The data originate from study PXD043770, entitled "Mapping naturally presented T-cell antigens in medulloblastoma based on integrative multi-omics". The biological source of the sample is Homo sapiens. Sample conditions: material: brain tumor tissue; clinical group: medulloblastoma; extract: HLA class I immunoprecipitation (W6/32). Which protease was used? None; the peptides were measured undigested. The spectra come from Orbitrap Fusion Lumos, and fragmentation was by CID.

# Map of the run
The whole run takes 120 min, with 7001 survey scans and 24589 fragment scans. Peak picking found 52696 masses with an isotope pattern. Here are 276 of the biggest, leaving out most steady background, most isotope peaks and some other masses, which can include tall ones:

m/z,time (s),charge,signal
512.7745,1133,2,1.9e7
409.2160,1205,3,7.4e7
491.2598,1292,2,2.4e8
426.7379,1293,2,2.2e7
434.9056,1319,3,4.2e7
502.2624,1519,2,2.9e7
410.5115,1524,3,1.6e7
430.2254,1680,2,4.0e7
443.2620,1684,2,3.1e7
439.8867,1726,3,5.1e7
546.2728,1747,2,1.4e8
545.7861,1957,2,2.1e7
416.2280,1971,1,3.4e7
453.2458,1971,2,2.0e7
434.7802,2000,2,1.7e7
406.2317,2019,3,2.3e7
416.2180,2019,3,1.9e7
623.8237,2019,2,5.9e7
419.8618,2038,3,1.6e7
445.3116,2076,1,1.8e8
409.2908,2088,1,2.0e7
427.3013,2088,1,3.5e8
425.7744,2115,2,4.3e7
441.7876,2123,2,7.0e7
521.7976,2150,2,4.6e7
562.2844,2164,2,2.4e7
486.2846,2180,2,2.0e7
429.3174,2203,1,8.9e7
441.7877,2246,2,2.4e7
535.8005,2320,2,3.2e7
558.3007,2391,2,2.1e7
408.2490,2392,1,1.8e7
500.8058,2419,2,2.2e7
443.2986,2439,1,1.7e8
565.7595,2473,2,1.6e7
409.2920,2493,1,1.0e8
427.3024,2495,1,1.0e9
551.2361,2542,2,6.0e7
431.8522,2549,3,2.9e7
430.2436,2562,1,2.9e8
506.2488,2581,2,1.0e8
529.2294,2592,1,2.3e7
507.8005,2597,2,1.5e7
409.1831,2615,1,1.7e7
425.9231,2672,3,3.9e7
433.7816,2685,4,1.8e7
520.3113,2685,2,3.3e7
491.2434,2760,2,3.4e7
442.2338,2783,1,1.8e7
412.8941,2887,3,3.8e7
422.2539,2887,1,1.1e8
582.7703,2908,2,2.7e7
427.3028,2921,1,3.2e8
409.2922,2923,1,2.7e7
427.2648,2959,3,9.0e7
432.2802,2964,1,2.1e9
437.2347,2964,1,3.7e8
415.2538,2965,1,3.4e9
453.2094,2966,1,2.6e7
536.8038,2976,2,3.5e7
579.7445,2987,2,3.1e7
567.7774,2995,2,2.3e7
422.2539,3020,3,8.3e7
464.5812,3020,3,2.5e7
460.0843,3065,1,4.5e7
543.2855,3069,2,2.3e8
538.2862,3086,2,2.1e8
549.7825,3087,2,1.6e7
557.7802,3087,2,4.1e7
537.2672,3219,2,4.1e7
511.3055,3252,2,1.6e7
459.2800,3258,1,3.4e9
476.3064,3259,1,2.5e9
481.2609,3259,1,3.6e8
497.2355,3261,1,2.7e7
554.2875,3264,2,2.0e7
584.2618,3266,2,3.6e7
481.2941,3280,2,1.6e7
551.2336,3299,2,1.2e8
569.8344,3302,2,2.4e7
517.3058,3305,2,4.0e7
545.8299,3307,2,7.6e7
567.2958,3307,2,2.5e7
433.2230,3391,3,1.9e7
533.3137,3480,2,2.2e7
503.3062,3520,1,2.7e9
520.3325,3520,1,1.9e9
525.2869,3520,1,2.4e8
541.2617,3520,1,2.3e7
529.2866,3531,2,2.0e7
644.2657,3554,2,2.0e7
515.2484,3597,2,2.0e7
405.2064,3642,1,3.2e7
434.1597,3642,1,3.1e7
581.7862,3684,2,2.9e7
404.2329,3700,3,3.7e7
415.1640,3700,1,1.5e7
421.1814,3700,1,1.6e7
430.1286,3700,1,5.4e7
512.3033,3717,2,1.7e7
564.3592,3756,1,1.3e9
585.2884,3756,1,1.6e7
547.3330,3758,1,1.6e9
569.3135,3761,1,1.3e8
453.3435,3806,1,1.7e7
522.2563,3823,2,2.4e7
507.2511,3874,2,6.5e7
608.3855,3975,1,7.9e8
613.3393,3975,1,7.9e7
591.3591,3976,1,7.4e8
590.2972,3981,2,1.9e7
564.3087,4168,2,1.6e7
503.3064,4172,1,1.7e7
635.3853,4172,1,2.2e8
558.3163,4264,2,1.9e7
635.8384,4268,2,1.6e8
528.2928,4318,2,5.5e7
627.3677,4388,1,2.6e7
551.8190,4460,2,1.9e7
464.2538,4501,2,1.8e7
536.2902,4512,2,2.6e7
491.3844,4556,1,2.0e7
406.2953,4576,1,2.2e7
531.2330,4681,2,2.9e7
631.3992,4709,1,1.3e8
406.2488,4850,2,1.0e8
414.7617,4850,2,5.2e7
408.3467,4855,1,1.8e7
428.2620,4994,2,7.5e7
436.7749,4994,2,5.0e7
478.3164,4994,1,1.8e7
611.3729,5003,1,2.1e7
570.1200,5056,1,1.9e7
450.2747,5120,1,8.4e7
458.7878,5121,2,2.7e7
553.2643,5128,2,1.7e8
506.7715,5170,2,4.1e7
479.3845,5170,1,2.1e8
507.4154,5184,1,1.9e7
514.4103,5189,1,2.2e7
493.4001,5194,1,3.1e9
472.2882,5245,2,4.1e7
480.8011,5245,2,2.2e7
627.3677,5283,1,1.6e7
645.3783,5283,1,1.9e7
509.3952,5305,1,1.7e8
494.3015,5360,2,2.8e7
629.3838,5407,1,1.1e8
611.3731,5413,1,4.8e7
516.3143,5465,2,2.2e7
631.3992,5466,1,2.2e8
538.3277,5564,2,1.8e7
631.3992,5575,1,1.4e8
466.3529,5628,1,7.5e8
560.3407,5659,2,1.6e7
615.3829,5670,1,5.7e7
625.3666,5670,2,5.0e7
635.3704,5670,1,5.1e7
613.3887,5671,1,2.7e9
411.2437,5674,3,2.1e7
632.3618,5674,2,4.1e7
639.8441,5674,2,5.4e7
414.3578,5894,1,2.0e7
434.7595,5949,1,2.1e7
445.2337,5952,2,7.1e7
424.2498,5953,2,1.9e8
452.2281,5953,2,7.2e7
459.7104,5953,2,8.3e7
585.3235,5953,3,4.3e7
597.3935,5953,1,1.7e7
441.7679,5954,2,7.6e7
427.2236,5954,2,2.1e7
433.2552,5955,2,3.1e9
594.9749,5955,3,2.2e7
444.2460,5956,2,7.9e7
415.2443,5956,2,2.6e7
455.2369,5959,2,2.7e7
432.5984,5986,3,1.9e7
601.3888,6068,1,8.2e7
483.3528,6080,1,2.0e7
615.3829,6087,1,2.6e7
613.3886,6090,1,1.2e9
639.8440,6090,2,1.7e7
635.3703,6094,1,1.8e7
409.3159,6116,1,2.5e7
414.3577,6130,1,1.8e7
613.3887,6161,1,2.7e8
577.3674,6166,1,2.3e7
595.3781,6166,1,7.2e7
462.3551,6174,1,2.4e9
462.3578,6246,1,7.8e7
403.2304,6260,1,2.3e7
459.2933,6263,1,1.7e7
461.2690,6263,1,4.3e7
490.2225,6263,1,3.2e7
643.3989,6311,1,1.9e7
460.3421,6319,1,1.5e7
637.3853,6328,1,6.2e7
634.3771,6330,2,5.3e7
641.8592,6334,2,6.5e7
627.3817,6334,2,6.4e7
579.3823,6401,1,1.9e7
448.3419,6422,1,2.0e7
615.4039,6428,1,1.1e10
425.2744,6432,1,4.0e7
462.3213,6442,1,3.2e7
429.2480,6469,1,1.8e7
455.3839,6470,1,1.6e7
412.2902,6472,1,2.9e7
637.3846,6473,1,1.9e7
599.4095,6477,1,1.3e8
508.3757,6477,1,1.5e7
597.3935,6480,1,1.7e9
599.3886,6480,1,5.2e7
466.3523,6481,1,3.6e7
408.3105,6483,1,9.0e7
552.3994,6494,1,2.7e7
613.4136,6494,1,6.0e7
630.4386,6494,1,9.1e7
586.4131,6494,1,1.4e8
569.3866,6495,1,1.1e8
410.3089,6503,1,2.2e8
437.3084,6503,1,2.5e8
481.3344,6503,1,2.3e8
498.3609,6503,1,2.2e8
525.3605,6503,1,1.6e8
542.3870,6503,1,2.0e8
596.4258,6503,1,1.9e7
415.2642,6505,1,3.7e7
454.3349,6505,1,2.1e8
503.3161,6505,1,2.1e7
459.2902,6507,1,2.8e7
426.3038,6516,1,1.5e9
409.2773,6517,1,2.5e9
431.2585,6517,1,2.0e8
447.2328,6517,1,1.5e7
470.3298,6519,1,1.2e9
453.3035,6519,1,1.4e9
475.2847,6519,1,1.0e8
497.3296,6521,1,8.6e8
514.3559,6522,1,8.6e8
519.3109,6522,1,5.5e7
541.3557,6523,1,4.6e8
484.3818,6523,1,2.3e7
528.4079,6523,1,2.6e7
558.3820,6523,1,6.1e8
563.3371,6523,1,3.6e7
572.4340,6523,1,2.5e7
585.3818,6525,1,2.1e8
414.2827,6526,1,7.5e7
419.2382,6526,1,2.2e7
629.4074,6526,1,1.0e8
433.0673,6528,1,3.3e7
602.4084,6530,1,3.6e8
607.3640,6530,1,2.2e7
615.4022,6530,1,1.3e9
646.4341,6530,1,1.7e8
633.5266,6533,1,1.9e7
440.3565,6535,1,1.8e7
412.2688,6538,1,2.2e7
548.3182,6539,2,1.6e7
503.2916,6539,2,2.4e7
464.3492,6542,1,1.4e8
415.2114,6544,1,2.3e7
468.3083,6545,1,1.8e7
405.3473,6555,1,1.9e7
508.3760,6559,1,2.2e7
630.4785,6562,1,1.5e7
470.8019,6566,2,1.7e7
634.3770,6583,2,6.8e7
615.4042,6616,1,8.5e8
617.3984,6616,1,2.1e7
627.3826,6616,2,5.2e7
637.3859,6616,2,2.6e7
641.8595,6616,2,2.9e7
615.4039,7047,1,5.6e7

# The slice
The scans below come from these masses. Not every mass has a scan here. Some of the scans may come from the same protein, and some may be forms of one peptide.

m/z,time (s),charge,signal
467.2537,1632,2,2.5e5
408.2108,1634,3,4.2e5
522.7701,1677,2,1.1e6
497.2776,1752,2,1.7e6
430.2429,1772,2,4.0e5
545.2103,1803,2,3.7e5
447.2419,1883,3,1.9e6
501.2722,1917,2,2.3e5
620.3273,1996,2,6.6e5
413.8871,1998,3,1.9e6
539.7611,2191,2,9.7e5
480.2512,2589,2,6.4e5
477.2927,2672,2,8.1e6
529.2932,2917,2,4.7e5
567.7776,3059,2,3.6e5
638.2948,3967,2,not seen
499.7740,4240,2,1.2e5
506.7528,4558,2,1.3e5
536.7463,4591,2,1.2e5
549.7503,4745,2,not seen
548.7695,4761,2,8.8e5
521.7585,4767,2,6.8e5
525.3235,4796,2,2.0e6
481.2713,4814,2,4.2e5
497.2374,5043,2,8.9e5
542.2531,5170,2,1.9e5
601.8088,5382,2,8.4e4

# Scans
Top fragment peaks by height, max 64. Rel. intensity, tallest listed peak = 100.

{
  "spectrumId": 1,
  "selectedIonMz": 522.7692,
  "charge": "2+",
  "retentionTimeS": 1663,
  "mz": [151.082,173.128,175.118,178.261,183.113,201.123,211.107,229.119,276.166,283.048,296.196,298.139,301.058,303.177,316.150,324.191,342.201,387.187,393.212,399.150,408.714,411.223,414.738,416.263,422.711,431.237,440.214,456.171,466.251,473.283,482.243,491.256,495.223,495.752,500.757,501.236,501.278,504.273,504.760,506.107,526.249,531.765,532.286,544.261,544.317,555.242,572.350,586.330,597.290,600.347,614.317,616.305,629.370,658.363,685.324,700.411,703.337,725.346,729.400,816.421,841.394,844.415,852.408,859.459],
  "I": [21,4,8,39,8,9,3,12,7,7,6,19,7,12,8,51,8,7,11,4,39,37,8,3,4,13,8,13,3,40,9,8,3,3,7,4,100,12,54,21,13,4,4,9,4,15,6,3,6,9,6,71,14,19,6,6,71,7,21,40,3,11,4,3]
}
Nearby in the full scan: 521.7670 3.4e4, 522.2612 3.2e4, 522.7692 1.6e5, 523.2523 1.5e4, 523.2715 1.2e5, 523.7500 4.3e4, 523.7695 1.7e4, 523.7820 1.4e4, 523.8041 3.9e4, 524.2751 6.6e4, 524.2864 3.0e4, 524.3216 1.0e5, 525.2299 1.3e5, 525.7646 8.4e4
Best hit: EVLSDPQTR (prob. 99%)
Annotation: 175.118: y1 | 276.166: y2 | 501.278: y4 | 616.305: y5 | 703.337: y6 | 816.421: y7 | 408.714: y7++ | 229.119: b2 | 342.201: b3 | 544.261: b5 | 685.324: y6-H2O | 211.107: b2-H2O | 324.191: b3-H2O | 411.223: b4-H2O | 526.249: b5-H2O | 852.408: b8-H2O | 201.123: a2 | 298.139: int LSD-H2O | 316.150: int LSD

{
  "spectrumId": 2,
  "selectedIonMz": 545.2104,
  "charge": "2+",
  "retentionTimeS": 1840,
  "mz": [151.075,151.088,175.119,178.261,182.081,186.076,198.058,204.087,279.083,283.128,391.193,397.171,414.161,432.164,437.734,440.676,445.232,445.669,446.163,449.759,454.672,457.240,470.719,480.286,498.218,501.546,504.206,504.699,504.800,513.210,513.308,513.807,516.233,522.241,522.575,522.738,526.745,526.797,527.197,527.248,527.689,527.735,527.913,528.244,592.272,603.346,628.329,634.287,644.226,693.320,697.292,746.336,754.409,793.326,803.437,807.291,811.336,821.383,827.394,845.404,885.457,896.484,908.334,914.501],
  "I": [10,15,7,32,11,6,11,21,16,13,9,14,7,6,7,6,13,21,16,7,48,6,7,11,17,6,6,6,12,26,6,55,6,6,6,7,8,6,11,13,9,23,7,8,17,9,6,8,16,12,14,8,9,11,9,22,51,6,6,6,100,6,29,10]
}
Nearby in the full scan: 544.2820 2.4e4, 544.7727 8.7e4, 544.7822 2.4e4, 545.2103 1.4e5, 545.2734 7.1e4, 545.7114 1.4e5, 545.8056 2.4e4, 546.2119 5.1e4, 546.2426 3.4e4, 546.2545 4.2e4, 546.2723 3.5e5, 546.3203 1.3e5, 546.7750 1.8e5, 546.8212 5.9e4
Best hit: M(+15.99)MNGGHYTY (prob. 60%) / MM(+15.99)NGGHYTY (prob. 40%)
Positional isomers that this scan does not fully resolve.
Annotation under the best match: 182.081: y1 | 283.128: y2 | 697.292: y6 | 811.336: y7 | 279.083: b2 | 644.226: b6 | 807.291: b7 | 908.334: b8 | 454.672: b8++ | 793.326: y7-H2O | 397.171: y7-H2O++ | 445.669: b8-H2O++ | 446.163: b8-NH3++ | 513.210: p-CH4SO++

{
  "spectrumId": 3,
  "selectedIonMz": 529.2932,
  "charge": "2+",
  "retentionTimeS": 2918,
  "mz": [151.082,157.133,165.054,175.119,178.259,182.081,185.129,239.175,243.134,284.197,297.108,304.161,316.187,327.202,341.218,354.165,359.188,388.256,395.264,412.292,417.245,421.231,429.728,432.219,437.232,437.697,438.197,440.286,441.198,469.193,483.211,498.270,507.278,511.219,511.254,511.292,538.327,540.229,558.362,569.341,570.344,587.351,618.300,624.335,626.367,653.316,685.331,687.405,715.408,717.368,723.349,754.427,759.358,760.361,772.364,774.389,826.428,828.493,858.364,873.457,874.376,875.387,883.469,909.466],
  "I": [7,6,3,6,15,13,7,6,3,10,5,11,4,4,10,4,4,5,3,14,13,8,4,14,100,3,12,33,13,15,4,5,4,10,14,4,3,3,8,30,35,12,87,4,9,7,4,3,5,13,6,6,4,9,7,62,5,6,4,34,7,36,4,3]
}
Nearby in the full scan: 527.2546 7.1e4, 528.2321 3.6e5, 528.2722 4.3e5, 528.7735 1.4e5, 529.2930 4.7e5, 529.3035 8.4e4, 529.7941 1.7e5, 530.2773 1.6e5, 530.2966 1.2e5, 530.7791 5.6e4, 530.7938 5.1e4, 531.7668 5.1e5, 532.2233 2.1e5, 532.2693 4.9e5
Best hit: AIVGVWQER (prob. 99%)
Annotation: 175.119: y1 | 304.161: y2 | 432.219: y3 | 618.300: y4 | 717.368: y5 | 359.188: y5++ | 774.389: y6 | 873.457: y7 | 437.232: y7++ | 185.129: b2 | 284.197: b3 | 341.218: b4 | 440.286: b5 | 626.367: b6 | 754.427: b7 | 883.469: b8 | 157.133: a2 | 412.292: a5
Looks chimeric with: QTIQGILER (2+, m/z 529.30): 417.245: y3 | 587.351: y5 | 715.408: y6 | 828.493: y7

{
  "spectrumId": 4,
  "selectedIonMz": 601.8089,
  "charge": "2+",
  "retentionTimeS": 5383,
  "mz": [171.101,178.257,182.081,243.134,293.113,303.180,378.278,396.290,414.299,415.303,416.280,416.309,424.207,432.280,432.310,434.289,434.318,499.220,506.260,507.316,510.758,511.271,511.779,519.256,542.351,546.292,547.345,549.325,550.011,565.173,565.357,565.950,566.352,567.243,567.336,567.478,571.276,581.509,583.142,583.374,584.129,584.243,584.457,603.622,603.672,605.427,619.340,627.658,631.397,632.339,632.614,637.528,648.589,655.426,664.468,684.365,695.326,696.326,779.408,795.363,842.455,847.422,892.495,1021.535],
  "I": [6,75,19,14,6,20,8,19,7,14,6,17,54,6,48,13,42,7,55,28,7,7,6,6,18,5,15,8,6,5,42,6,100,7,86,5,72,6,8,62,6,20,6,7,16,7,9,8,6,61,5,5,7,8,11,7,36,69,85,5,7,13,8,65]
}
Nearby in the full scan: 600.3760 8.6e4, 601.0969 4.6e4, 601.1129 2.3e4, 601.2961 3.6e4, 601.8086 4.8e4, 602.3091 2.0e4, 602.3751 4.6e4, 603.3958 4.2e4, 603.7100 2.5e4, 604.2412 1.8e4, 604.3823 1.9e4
Best hit: NIQYLFLEY (prob. 99%)
Annotation: 182.081: y1 | 424.207: y3 | 571.276: y4 | 684.365: y5 | 847.422: y6 | 519.256: b4 | 632.339: b5 | 779.408: b6 | 892.495: b7 | 1021.535: b8 | 293.113: y2-H2O

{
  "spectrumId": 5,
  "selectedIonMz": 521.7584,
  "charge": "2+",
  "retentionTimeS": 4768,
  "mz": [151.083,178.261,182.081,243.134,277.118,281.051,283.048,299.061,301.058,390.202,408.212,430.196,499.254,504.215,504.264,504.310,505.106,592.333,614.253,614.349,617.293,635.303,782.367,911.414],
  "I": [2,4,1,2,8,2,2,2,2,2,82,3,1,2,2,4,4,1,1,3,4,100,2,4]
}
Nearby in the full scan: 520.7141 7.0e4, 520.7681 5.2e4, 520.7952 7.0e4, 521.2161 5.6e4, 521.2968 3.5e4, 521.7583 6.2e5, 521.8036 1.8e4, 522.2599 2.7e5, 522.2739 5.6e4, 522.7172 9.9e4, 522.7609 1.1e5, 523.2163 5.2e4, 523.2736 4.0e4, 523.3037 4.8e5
Best hit: AYSEAIFEL (prob. 98%)
Annotation: 408.212: y3 | 592.333: y5 | 635.303: b6 | 782.367: b7 | 911.414: b8 | 243.134: y2-H2O | 390.202: y3-H2O | 617.293: b6-H2O | 277.118: int FE

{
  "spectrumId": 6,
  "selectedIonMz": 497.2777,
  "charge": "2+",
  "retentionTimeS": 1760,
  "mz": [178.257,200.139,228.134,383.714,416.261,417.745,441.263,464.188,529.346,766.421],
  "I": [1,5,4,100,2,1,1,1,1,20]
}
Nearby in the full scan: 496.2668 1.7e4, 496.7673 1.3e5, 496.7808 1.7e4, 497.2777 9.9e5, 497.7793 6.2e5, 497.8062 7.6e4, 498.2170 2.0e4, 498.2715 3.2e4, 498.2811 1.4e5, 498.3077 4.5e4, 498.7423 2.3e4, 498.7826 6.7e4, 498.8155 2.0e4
Best hit: NIPPPSVNR (prob. 50%)
Annotation: 766.421: y7 | 383.714: y7++ | 228.134: b2 | 200.139: a2

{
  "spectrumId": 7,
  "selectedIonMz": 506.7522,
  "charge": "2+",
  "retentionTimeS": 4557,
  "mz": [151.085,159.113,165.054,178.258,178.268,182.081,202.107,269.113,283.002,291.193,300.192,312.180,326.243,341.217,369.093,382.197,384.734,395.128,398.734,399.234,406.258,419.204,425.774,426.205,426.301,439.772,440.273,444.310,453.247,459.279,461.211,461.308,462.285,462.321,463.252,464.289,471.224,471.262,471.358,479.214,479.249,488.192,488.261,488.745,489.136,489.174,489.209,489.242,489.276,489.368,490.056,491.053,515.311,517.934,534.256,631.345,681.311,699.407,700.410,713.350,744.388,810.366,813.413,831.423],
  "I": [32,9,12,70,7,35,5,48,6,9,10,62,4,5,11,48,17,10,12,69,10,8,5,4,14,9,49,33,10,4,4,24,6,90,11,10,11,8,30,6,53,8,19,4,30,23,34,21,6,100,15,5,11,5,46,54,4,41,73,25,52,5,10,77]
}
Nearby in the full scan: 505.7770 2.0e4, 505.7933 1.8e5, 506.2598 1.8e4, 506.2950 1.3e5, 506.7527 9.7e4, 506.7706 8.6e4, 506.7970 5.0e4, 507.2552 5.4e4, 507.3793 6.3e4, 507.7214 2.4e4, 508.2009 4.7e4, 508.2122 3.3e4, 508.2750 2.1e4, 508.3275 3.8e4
Best hit: IAFSDPLSY (prob. 99%)
Annotation: 182.081: y1 | 269.113: y2 | 382.197: y3 | 479.249: y4 | 681.311: y6 | 534.256: b5 | 744.388: b7 | 831.423: b8 | 810.366: y7-H2O | 813.413: b8-H2O

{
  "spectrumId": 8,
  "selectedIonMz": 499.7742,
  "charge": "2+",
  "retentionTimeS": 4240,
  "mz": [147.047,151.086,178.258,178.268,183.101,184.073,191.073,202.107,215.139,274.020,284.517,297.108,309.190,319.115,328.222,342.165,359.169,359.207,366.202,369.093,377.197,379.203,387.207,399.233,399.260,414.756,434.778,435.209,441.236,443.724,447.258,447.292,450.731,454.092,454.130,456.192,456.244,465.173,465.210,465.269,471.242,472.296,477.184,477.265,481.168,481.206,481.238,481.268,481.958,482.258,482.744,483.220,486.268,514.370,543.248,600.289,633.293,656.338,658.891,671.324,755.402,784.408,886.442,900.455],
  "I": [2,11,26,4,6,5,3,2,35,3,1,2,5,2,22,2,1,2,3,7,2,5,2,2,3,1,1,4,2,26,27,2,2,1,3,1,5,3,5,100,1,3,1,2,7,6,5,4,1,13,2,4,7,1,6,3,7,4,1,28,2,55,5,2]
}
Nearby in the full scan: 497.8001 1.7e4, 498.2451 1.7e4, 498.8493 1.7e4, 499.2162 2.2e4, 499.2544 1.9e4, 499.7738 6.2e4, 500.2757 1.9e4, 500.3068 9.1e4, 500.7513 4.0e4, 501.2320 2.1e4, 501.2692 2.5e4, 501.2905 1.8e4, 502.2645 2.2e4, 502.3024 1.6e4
Best hit: VELEEALPV (prob. 99%)
Annotation: 215.139: y2 | 328.222: y3 | 399.260: y4 | 471.242: b4 | 600.289: b5 | 671.324: b6 | 784.408: b7

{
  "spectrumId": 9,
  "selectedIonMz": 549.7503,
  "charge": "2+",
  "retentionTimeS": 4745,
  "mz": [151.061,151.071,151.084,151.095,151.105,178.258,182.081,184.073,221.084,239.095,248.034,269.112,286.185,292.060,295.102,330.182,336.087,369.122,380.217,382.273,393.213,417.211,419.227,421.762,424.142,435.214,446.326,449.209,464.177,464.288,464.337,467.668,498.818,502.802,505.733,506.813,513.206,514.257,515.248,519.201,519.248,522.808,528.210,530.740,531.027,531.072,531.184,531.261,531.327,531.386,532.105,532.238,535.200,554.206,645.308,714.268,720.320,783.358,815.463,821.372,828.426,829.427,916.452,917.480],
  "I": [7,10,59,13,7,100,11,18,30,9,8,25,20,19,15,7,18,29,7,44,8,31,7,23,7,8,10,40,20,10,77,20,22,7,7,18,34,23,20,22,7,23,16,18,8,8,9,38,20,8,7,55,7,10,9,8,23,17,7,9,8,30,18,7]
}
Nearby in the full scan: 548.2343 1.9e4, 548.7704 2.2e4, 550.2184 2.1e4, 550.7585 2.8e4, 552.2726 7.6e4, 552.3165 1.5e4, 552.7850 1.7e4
Best hit: unidentified

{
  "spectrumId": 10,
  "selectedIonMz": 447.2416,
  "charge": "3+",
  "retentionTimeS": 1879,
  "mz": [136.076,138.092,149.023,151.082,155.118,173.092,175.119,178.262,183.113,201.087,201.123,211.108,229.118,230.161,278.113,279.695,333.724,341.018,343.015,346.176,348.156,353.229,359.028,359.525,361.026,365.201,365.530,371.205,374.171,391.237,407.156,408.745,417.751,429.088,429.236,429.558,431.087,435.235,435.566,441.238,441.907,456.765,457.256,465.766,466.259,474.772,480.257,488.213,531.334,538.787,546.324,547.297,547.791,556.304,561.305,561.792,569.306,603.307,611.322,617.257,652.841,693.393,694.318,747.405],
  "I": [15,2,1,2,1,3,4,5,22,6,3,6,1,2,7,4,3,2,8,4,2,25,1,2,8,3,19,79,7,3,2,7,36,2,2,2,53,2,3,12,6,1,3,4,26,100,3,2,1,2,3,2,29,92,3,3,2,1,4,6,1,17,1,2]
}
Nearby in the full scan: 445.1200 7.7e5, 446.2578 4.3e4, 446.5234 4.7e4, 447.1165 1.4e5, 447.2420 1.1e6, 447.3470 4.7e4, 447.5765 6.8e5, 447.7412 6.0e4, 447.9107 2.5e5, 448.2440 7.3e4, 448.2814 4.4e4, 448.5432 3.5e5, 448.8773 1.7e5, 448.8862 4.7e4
Best hit: EVYNEFVRKR (prob. 99%)
Annotation: 175.119: y1 | 230.161: y3++ | 279.695: y4++ | 353.229: y5++ | 417.751: y6++ | 474.772: y7++ | 556.304: y8++ | 371.205: y8+++ | 229.118: b2 | 408.745: y6-H2O++ | 465.766: y7-H2O++ | 466.259: y7-NH3++ | 547.297: y8-H2O++ | 547.791: y8-NH3++ | 211.108: b2-H2O | 374.171: b3-H2O | 488.213: b4-H2O | 617.257: b5-H2O | 201.123: a2 | 441.238: p-H2O+++ | 278.113: int YN | 407.156: int YNE | 136.076: imm Y

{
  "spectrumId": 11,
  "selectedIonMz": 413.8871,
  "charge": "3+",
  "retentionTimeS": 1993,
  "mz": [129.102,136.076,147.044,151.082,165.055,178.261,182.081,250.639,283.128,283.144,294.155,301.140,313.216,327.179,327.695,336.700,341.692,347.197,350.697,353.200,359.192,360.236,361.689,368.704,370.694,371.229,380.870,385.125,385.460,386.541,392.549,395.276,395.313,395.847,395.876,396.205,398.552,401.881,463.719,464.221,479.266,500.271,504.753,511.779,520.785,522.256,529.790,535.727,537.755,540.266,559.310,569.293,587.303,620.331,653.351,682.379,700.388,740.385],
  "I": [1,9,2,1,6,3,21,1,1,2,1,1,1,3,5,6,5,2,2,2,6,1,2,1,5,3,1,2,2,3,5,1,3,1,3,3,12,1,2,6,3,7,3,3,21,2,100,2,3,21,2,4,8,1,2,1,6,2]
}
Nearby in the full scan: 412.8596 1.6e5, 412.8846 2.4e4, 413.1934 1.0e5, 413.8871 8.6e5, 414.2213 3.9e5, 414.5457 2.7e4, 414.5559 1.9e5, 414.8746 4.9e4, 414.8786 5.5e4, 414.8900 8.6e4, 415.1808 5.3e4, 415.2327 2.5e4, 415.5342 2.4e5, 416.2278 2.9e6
Best hit: KELESIKETY (prob. 99%)
Annotation: 182.081: y1 | 283.128: y2 | 540.266: y4 | 653.351: y5 | 327.179: y5++ | 740.385: y6 | 370.694: y6++ | 371.229: b3 | 500.271: b4 | 250.639: b4++ | 587.303: b5 | 294.155: b5++ | 700.388: b6 | 350.697: b6++ | 479.266: b8++ | 529.790: b9++ | 522.256: y4-H2O | 361.689: y6-H2O++ | 569.293: b5-H2O | 682.379: b6-H2O | 341.692: b6-H2O++ | 520.785: b9-H2O++ | 559.310: a5 | 620.331: p++ | 359.192: int KET | 136.076: imm Y

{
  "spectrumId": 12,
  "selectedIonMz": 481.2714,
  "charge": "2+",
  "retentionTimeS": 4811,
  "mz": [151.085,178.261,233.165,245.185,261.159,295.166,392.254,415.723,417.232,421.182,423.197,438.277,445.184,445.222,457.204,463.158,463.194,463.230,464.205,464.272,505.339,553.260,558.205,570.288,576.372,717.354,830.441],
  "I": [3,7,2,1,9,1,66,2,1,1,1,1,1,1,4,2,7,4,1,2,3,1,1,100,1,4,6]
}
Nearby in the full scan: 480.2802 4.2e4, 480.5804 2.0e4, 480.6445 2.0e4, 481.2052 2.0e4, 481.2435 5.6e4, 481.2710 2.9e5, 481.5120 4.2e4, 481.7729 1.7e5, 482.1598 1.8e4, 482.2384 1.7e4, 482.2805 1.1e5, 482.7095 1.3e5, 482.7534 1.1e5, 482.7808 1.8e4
Best hit: AGQEAIFIL (prob. 99%)
Annotation: 245.185: y2 | 392.254: y3 | 505.339: y4 | 576.372: y5 | 457.204: b5 | 570.288: b6 | 717.354: b7 | 830.441: b8 | 553.260: b6-NH3 | 233.165: int IF-CO | 261.159: int IF

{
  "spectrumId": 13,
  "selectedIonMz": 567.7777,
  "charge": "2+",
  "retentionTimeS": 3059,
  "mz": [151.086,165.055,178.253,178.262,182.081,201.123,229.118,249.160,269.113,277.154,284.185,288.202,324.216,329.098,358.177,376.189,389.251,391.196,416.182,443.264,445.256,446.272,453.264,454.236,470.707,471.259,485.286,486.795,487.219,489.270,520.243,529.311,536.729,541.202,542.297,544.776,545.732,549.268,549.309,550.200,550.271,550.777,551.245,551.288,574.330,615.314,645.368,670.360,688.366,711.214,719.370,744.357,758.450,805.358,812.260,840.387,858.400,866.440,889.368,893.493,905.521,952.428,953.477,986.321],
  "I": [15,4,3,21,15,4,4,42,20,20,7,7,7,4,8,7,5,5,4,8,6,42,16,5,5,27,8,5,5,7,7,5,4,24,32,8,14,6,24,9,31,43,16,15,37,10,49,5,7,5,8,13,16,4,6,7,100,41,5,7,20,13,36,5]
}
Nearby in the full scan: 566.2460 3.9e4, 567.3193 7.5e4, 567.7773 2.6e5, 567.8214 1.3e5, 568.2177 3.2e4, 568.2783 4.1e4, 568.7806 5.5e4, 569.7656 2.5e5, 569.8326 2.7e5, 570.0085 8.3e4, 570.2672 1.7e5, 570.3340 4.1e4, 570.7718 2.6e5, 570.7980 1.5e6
Best hit: YLNEKAFSY (prob. 99%)
Annotation: 182.081: y1 | 269.113: y2 | 416.182: y3 | 487.219: y4 | 615.314: y5 | 744.357: y6 | 858.400: y7 | 277.154: b2 | 391.196: b3 | 520.243: b4 | 719.370: b6 | 866.440: b7 | 953.477: b8 | 840.387: y7-H2O | 249.160: a2

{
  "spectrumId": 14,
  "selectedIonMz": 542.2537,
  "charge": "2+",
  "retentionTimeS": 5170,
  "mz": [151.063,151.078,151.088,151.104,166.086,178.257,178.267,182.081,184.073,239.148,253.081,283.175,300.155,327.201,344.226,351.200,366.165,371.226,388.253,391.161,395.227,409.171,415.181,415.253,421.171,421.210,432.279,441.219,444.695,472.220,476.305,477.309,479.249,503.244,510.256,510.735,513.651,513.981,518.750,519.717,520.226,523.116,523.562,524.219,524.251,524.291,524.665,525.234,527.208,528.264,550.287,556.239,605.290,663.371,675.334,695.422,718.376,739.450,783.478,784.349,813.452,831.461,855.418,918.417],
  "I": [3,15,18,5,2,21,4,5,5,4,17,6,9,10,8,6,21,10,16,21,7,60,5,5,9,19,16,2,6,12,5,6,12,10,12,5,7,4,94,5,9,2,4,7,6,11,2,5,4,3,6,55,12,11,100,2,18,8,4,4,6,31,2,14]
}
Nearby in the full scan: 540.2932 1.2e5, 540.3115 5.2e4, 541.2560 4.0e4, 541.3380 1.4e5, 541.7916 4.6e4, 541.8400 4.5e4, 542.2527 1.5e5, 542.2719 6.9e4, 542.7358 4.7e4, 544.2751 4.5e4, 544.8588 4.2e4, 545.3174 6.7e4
Best hit: AEVDLFGDAF (prob. 99%)
Annotation: 166.086: y1 | 409.171: y4 | 556.239: y5 | 784.349: y7 | 300.155: b3 | 415.181: b4 | 528.264: b5 | 675.334: b6 | 918.417: b9 | 391.161: y4-H2O | 510.256: b5-H2O

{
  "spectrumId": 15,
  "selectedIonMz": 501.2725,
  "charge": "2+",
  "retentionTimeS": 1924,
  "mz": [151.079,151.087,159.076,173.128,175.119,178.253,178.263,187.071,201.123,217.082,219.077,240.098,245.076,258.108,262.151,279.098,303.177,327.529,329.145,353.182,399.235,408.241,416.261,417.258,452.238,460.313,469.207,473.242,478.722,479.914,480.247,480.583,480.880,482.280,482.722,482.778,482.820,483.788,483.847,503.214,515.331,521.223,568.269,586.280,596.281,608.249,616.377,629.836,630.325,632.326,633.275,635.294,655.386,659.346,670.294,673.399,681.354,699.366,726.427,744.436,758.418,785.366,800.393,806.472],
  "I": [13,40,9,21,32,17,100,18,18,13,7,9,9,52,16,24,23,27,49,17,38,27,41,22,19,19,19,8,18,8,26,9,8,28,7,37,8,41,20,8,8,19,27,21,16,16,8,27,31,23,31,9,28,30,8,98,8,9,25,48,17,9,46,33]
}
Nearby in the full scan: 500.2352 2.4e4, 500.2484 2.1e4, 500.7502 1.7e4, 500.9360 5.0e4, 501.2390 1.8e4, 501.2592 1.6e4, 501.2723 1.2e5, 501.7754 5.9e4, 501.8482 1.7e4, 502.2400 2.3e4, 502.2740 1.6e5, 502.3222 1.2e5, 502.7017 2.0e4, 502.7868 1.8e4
Best hit: DAAAGTVLQR (prob. 99%)
Annotation: 175.119: y1 | 303.177: y2 | 416.261: y3 | 515.331: y4 | 616.377: y5 | 673.399: y6 | 744.436: y7 | 408.241: y8++ | 187.071: b2 | 258.108: b3 | 329.145: b4 | 586.280: b7 | 699.366: b8 | 399.235: y3-NH3 | 655.386: y6-H2O | 726.427: y7-H2O | 240.098: b3-H2O | 469.207: b6-H2O | 568.269: b7-H2O | 681.354: b8-H2O | 159.076: a2

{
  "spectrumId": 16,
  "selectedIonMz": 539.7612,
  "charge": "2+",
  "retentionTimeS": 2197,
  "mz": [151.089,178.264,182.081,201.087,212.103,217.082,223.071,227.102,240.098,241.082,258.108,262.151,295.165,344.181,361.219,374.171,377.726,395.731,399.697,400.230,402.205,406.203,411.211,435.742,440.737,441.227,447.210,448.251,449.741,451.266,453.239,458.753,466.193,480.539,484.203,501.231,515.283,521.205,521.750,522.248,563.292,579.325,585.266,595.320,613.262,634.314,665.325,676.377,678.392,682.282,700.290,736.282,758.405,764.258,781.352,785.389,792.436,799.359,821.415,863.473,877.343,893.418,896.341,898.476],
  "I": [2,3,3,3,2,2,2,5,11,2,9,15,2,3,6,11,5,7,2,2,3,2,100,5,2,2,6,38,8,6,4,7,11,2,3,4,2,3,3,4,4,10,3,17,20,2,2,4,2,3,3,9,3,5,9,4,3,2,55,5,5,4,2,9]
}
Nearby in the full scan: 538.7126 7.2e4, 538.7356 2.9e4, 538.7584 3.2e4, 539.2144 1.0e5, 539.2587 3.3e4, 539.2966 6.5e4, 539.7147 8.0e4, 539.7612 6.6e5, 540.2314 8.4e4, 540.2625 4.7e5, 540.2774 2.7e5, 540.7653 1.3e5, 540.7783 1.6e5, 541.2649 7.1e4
Best hit: EQPEFSVSR (prob. 99%)
Annotation: 262.151: y2 | 361.219: y3 | 448.251: y4 | 595.320: y5 | 821.415: y7 | 411.211: y7++ | 258.108: b2 | 484.203: b4 | 402.205: y7-H2O++ | 240.098: b2-H2O | 241.082: b2-NH3 | 466.193: b4-H2O | 613.262: b5-H2O | 700.290: b6-H2O | 799.359: b7-H2O | 227.102: int PE | 374.171: int PEF

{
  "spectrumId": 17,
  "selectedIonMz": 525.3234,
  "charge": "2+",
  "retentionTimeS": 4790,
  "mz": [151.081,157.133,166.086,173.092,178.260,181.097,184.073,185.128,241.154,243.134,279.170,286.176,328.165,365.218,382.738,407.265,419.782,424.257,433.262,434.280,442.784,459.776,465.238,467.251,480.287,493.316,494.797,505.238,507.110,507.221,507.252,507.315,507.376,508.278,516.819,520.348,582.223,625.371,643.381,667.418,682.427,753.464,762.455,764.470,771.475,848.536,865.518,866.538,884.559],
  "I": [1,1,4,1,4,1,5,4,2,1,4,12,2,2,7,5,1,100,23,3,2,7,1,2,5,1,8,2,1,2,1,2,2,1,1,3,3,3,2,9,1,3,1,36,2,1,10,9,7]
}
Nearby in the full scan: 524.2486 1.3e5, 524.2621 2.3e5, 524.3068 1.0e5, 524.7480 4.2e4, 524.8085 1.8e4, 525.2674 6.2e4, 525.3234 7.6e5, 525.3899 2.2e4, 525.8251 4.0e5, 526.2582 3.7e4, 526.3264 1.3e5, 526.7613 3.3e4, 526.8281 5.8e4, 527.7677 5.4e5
Best hit: IATPFIKLF (prob. 99%)
Annotation: 166.086: y1 | 279.170: y2 | 407.265: y3 | 520.348: y4 | 667.418: y5 | 764.470: y6 | 382.738: y6++ | 865.518: y7 | 433.262: y7++ | 185.128: b2 | 286.176: b3 | 643.381: b6 | 771.475: b7 | 884.559: b8 | 442.784: b8++ | 424.257: y7-H2O++ | 459.776: y8-H2O++ | 365.218: b4-H2O | 625.371: b6-H2O | 753.464: b7-H2O | 157.133: a2 | 173.092: int AT

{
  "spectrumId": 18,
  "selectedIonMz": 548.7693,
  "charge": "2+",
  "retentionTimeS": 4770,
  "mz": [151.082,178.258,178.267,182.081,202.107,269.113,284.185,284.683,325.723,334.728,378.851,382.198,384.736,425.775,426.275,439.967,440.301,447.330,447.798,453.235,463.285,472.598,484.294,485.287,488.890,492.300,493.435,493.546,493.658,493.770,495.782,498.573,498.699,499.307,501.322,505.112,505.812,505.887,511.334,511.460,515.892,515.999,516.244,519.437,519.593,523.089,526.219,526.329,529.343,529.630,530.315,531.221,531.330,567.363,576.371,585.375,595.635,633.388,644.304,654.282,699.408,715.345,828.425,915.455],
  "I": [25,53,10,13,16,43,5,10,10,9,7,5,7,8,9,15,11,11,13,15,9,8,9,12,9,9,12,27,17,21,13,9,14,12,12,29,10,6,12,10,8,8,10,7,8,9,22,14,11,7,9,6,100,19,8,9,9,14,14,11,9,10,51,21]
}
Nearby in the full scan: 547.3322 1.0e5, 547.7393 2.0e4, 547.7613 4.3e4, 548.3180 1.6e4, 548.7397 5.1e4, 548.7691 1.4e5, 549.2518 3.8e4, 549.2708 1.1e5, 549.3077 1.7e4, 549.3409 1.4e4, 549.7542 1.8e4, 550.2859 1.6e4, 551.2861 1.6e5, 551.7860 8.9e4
Best hit: SLWEQALSY (prob. 99%)
Annotation: 182.081: y1 | 269.113: y2 | 382.198: y3 | 453.235: y4 | 516.244: b4 | 644.304: b5 | 715.345: b6 | 828.425: b7 | 915.455: b8

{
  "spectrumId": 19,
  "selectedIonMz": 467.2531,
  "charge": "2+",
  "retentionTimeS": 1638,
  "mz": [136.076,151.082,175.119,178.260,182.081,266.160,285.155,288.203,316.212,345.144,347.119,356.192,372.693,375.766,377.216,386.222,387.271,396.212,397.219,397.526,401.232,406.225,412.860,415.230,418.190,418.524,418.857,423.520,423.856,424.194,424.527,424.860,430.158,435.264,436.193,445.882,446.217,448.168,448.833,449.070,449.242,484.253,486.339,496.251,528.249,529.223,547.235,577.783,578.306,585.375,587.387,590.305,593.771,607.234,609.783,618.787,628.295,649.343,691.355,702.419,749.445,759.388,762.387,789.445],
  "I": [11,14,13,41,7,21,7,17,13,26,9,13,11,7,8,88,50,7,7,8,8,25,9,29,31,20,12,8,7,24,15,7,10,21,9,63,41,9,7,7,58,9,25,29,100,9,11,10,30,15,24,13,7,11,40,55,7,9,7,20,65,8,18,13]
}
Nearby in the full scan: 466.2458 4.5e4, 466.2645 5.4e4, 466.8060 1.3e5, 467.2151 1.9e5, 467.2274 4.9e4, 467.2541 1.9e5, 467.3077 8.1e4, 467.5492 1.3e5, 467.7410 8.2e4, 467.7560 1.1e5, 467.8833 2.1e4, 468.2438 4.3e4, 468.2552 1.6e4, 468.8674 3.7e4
Best hit: SGSDTVVIR (prob. 99%)
Annotation: 175.119: y1 | 288.203: y2 | 387.271: y3 | 486.339: y4 | 587.387: y5 | 702.419: y6 | 789.445: y7 | 347.119: b4 | 448.168: b5 | 547.235: b6 | 759.388: b8 | 386.222: y7-H2O++ | 430.158: b5-H2O | 529.223: b6-H2O | 628.295: b7-H2O

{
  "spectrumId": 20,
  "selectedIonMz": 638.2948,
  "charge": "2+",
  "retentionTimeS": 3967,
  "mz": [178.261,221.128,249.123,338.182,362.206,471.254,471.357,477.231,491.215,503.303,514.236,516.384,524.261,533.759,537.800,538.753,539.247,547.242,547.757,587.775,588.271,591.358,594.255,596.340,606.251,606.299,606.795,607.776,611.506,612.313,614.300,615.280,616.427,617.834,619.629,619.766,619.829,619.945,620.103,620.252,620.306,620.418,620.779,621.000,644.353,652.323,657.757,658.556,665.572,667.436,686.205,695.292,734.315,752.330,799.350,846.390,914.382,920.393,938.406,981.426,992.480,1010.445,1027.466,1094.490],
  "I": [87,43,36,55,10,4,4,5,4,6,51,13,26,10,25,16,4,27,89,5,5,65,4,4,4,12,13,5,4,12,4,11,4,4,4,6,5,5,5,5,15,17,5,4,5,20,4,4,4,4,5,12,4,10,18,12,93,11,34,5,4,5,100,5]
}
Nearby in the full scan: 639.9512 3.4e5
Best hit: TFIDM(+15.99)QWRY (prob. 99%)
Annotation: 338.182: y2 | 524.261: y3 | 652.323: y4 | 799.350: y5 | 914.382: y6 | 1027.466: y7 | 514.236: y7++ | 587.775: y8++ | 249.123: b2 | 362.206: b3 | 477.231: b4 | 752.330: b6 | 938.406: b7 | 547.757: b8++ | 1010.445: y7-NH3 | 734.315: b6-H2O | 920.393: b7-H2O | 538.753: b8-H2O++ | 539.247: b8-NH3++ | 221.128: a2 | 606.299: p-CH4SO++ | 588.271: y8++ iso1

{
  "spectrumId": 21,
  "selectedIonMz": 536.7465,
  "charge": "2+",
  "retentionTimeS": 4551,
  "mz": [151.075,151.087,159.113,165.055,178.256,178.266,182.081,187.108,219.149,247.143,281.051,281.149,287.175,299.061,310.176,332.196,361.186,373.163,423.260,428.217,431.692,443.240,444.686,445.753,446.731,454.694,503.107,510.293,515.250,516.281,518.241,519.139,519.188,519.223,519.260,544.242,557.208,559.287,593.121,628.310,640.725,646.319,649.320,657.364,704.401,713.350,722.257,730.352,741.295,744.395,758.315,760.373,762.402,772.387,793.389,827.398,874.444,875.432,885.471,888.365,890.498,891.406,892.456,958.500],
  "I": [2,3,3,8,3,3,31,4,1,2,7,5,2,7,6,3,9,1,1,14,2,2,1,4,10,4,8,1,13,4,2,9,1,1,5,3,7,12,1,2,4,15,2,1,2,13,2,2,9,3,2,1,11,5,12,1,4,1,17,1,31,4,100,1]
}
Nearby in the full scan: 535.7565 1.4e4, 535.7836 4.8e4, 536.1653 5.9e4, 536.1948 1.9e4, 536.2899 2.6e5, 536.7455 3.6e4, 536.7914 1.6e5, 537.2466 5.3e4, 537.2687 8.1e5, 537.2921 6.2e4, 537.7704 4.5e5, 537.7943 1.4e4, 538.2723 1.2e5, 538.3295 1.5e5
Best hit: AIFPSPM(+15.99)MY (prob. 75%) / AIFPSPMM(+15.99)Y (prob. 15%)
Positional isomers that this scan does not fully resolve.
Annotation under the best match: 182.081: y1 | 557.208: y4 | 741.295: y6 | 888.365: y7 | 332.196: b3 | 516.281: b5 | 760.373: b7 | 891.406: b8
Looks chimeric with: FVNPTSFVY (2+, m/z 537.27): 247.143: b2 | 281.149: y2 | 361.186: b3 | 428.217: y3 | 515.250: y4 | 559.287: b5 | 646.319: b6 | 713.350: y6 | 793.389: b7 | 827.398: y7 | 892.456: b8

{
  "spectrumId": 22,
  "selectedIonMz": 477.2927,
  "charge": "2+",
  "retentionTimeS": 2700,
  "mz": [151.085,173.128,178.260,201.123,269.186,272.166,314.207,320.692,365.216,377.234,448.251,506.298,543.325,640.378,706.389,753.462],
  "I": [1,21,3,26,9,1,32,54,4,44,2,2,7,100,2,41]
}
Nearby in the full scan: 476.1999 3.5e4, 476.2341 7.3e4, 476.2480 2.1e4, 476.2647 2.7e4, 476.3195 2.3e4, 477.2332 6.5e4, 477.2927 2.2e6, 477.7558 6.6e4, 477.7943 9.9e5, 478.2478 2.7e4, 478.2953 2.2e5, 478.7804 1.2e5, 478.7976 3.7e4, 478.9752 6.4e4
Best hit: TVIPPGLTR (prob. 85%)
Annotation: 543.325: y5 | 272.166: y5++ | 640.378: y6 | 320.692: y6++ | 753.462: y7 | 377.234: y7++ | 201.123: b2 | 314.207: b3 | 173.128: a2 | 365.216: int IPPG

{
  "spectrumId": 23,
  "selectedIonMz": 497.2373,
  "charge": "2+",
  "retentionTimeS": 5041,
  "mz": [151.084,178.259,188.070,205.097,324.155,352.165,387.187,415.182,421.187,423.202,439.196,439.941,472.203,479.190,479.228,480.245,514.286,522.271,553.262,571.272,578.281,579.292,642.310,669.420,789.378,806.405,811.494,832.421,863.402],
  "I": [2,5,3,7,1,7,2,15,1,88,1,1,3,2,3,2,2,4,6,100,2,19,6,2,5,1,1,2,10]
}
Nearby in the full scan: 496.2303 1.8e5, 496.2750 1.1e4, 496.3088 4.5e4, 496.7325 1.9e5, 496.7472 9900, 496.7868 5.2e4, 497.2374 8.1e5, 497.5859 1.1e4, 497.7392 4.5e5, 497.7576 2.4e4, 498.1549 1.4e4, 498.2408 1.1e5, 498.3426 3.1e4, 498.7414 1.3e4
Best hit: GEDLGVAFW (prob. 99%)
Annotation: 205.097: y1 | 352.165: y2 | 423.202: y3 | 522.271: y4 | 579.292: y5 | 415.182: b4 | 472.203: b5 | 571.272: b6 | 642.310: b7 | 789.378: b8 | 553.262: b6-H2O | 387.187: a4

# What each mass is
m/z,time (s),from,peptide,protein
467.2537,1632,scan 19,SGSDTVVIR,HDLBP
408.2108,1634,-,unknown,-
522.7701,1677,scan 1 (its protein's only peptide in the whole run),EVLSDPQTR,DNAJC11 (rests on one peptide)
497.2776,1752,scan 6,NIPPPSVNR (only a guess),"HDLBP, if the peptide is right"
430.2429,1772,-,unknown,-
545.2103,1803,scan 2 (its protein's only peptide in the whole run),M(+15.99)MNGGHYTY (site uncertain),PARK7 (rests on one peptide)
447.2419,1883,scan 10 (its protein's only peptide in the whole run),EVYNEFVRKR,DDX10 (rests on one peptide)
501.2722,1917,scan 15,DAAAGTVLQR,AMOTL1
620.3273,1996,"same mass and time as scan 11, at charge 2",KELESIKETY,FMNL3
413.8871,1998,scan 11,KELESIKETY,FMNL3
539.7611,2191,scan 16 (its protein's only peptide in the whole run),EQPEFSVSR,ITGB4 (rests on one peptide)
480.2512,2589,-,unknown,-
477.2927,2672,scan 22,TVIPPGLTR,SF1
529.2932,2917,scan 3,AIVGVWQER,ATP2A2 (or a close relative)
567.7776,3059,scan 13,YLNEKAFSY,SNAP91
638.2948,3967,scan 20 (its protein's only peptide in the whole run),TFIDM(+15.99)QWRY,KCNJ10 (rests on one peptide)
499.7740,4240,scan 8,VELEEALPV,H1-10
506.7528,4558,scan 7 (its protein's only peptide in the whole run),IAFSDPLSY,TFEC (rests on one peptide)
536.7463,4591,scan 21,AIFPSPM(+15.99)MY (site uncertain),PAPSS1
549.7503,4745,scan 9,unknown,-
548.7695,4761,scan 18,SLWEQALSY,VPS11
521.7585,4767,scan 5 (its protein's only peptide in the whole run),AYSEAIFEL,URGCP (rests on one peptide)
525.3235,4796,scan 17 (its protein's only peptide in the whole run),IATPFIKLF,ENDOD1 (rests on one peptide)
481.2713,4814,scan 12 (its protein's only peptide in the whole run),AGQEAIFIL,POLE4 (rests on one peptide)
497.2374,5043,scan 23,GEDLGVAFW,HNRNPUL2
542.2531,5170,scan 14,AEVDLFGDAF,SNAP91
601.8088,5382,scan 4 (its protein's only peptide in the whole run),NIQYLFLEY,CHEK1 (rests on one peptide)

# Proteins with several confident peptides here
- Scans 13 and 14: 2 peptides of Clathrin coat assembly protein AP180 (SNAP91, O60641). These scans cover residues 130-138 and 435-444 of its 907 residues.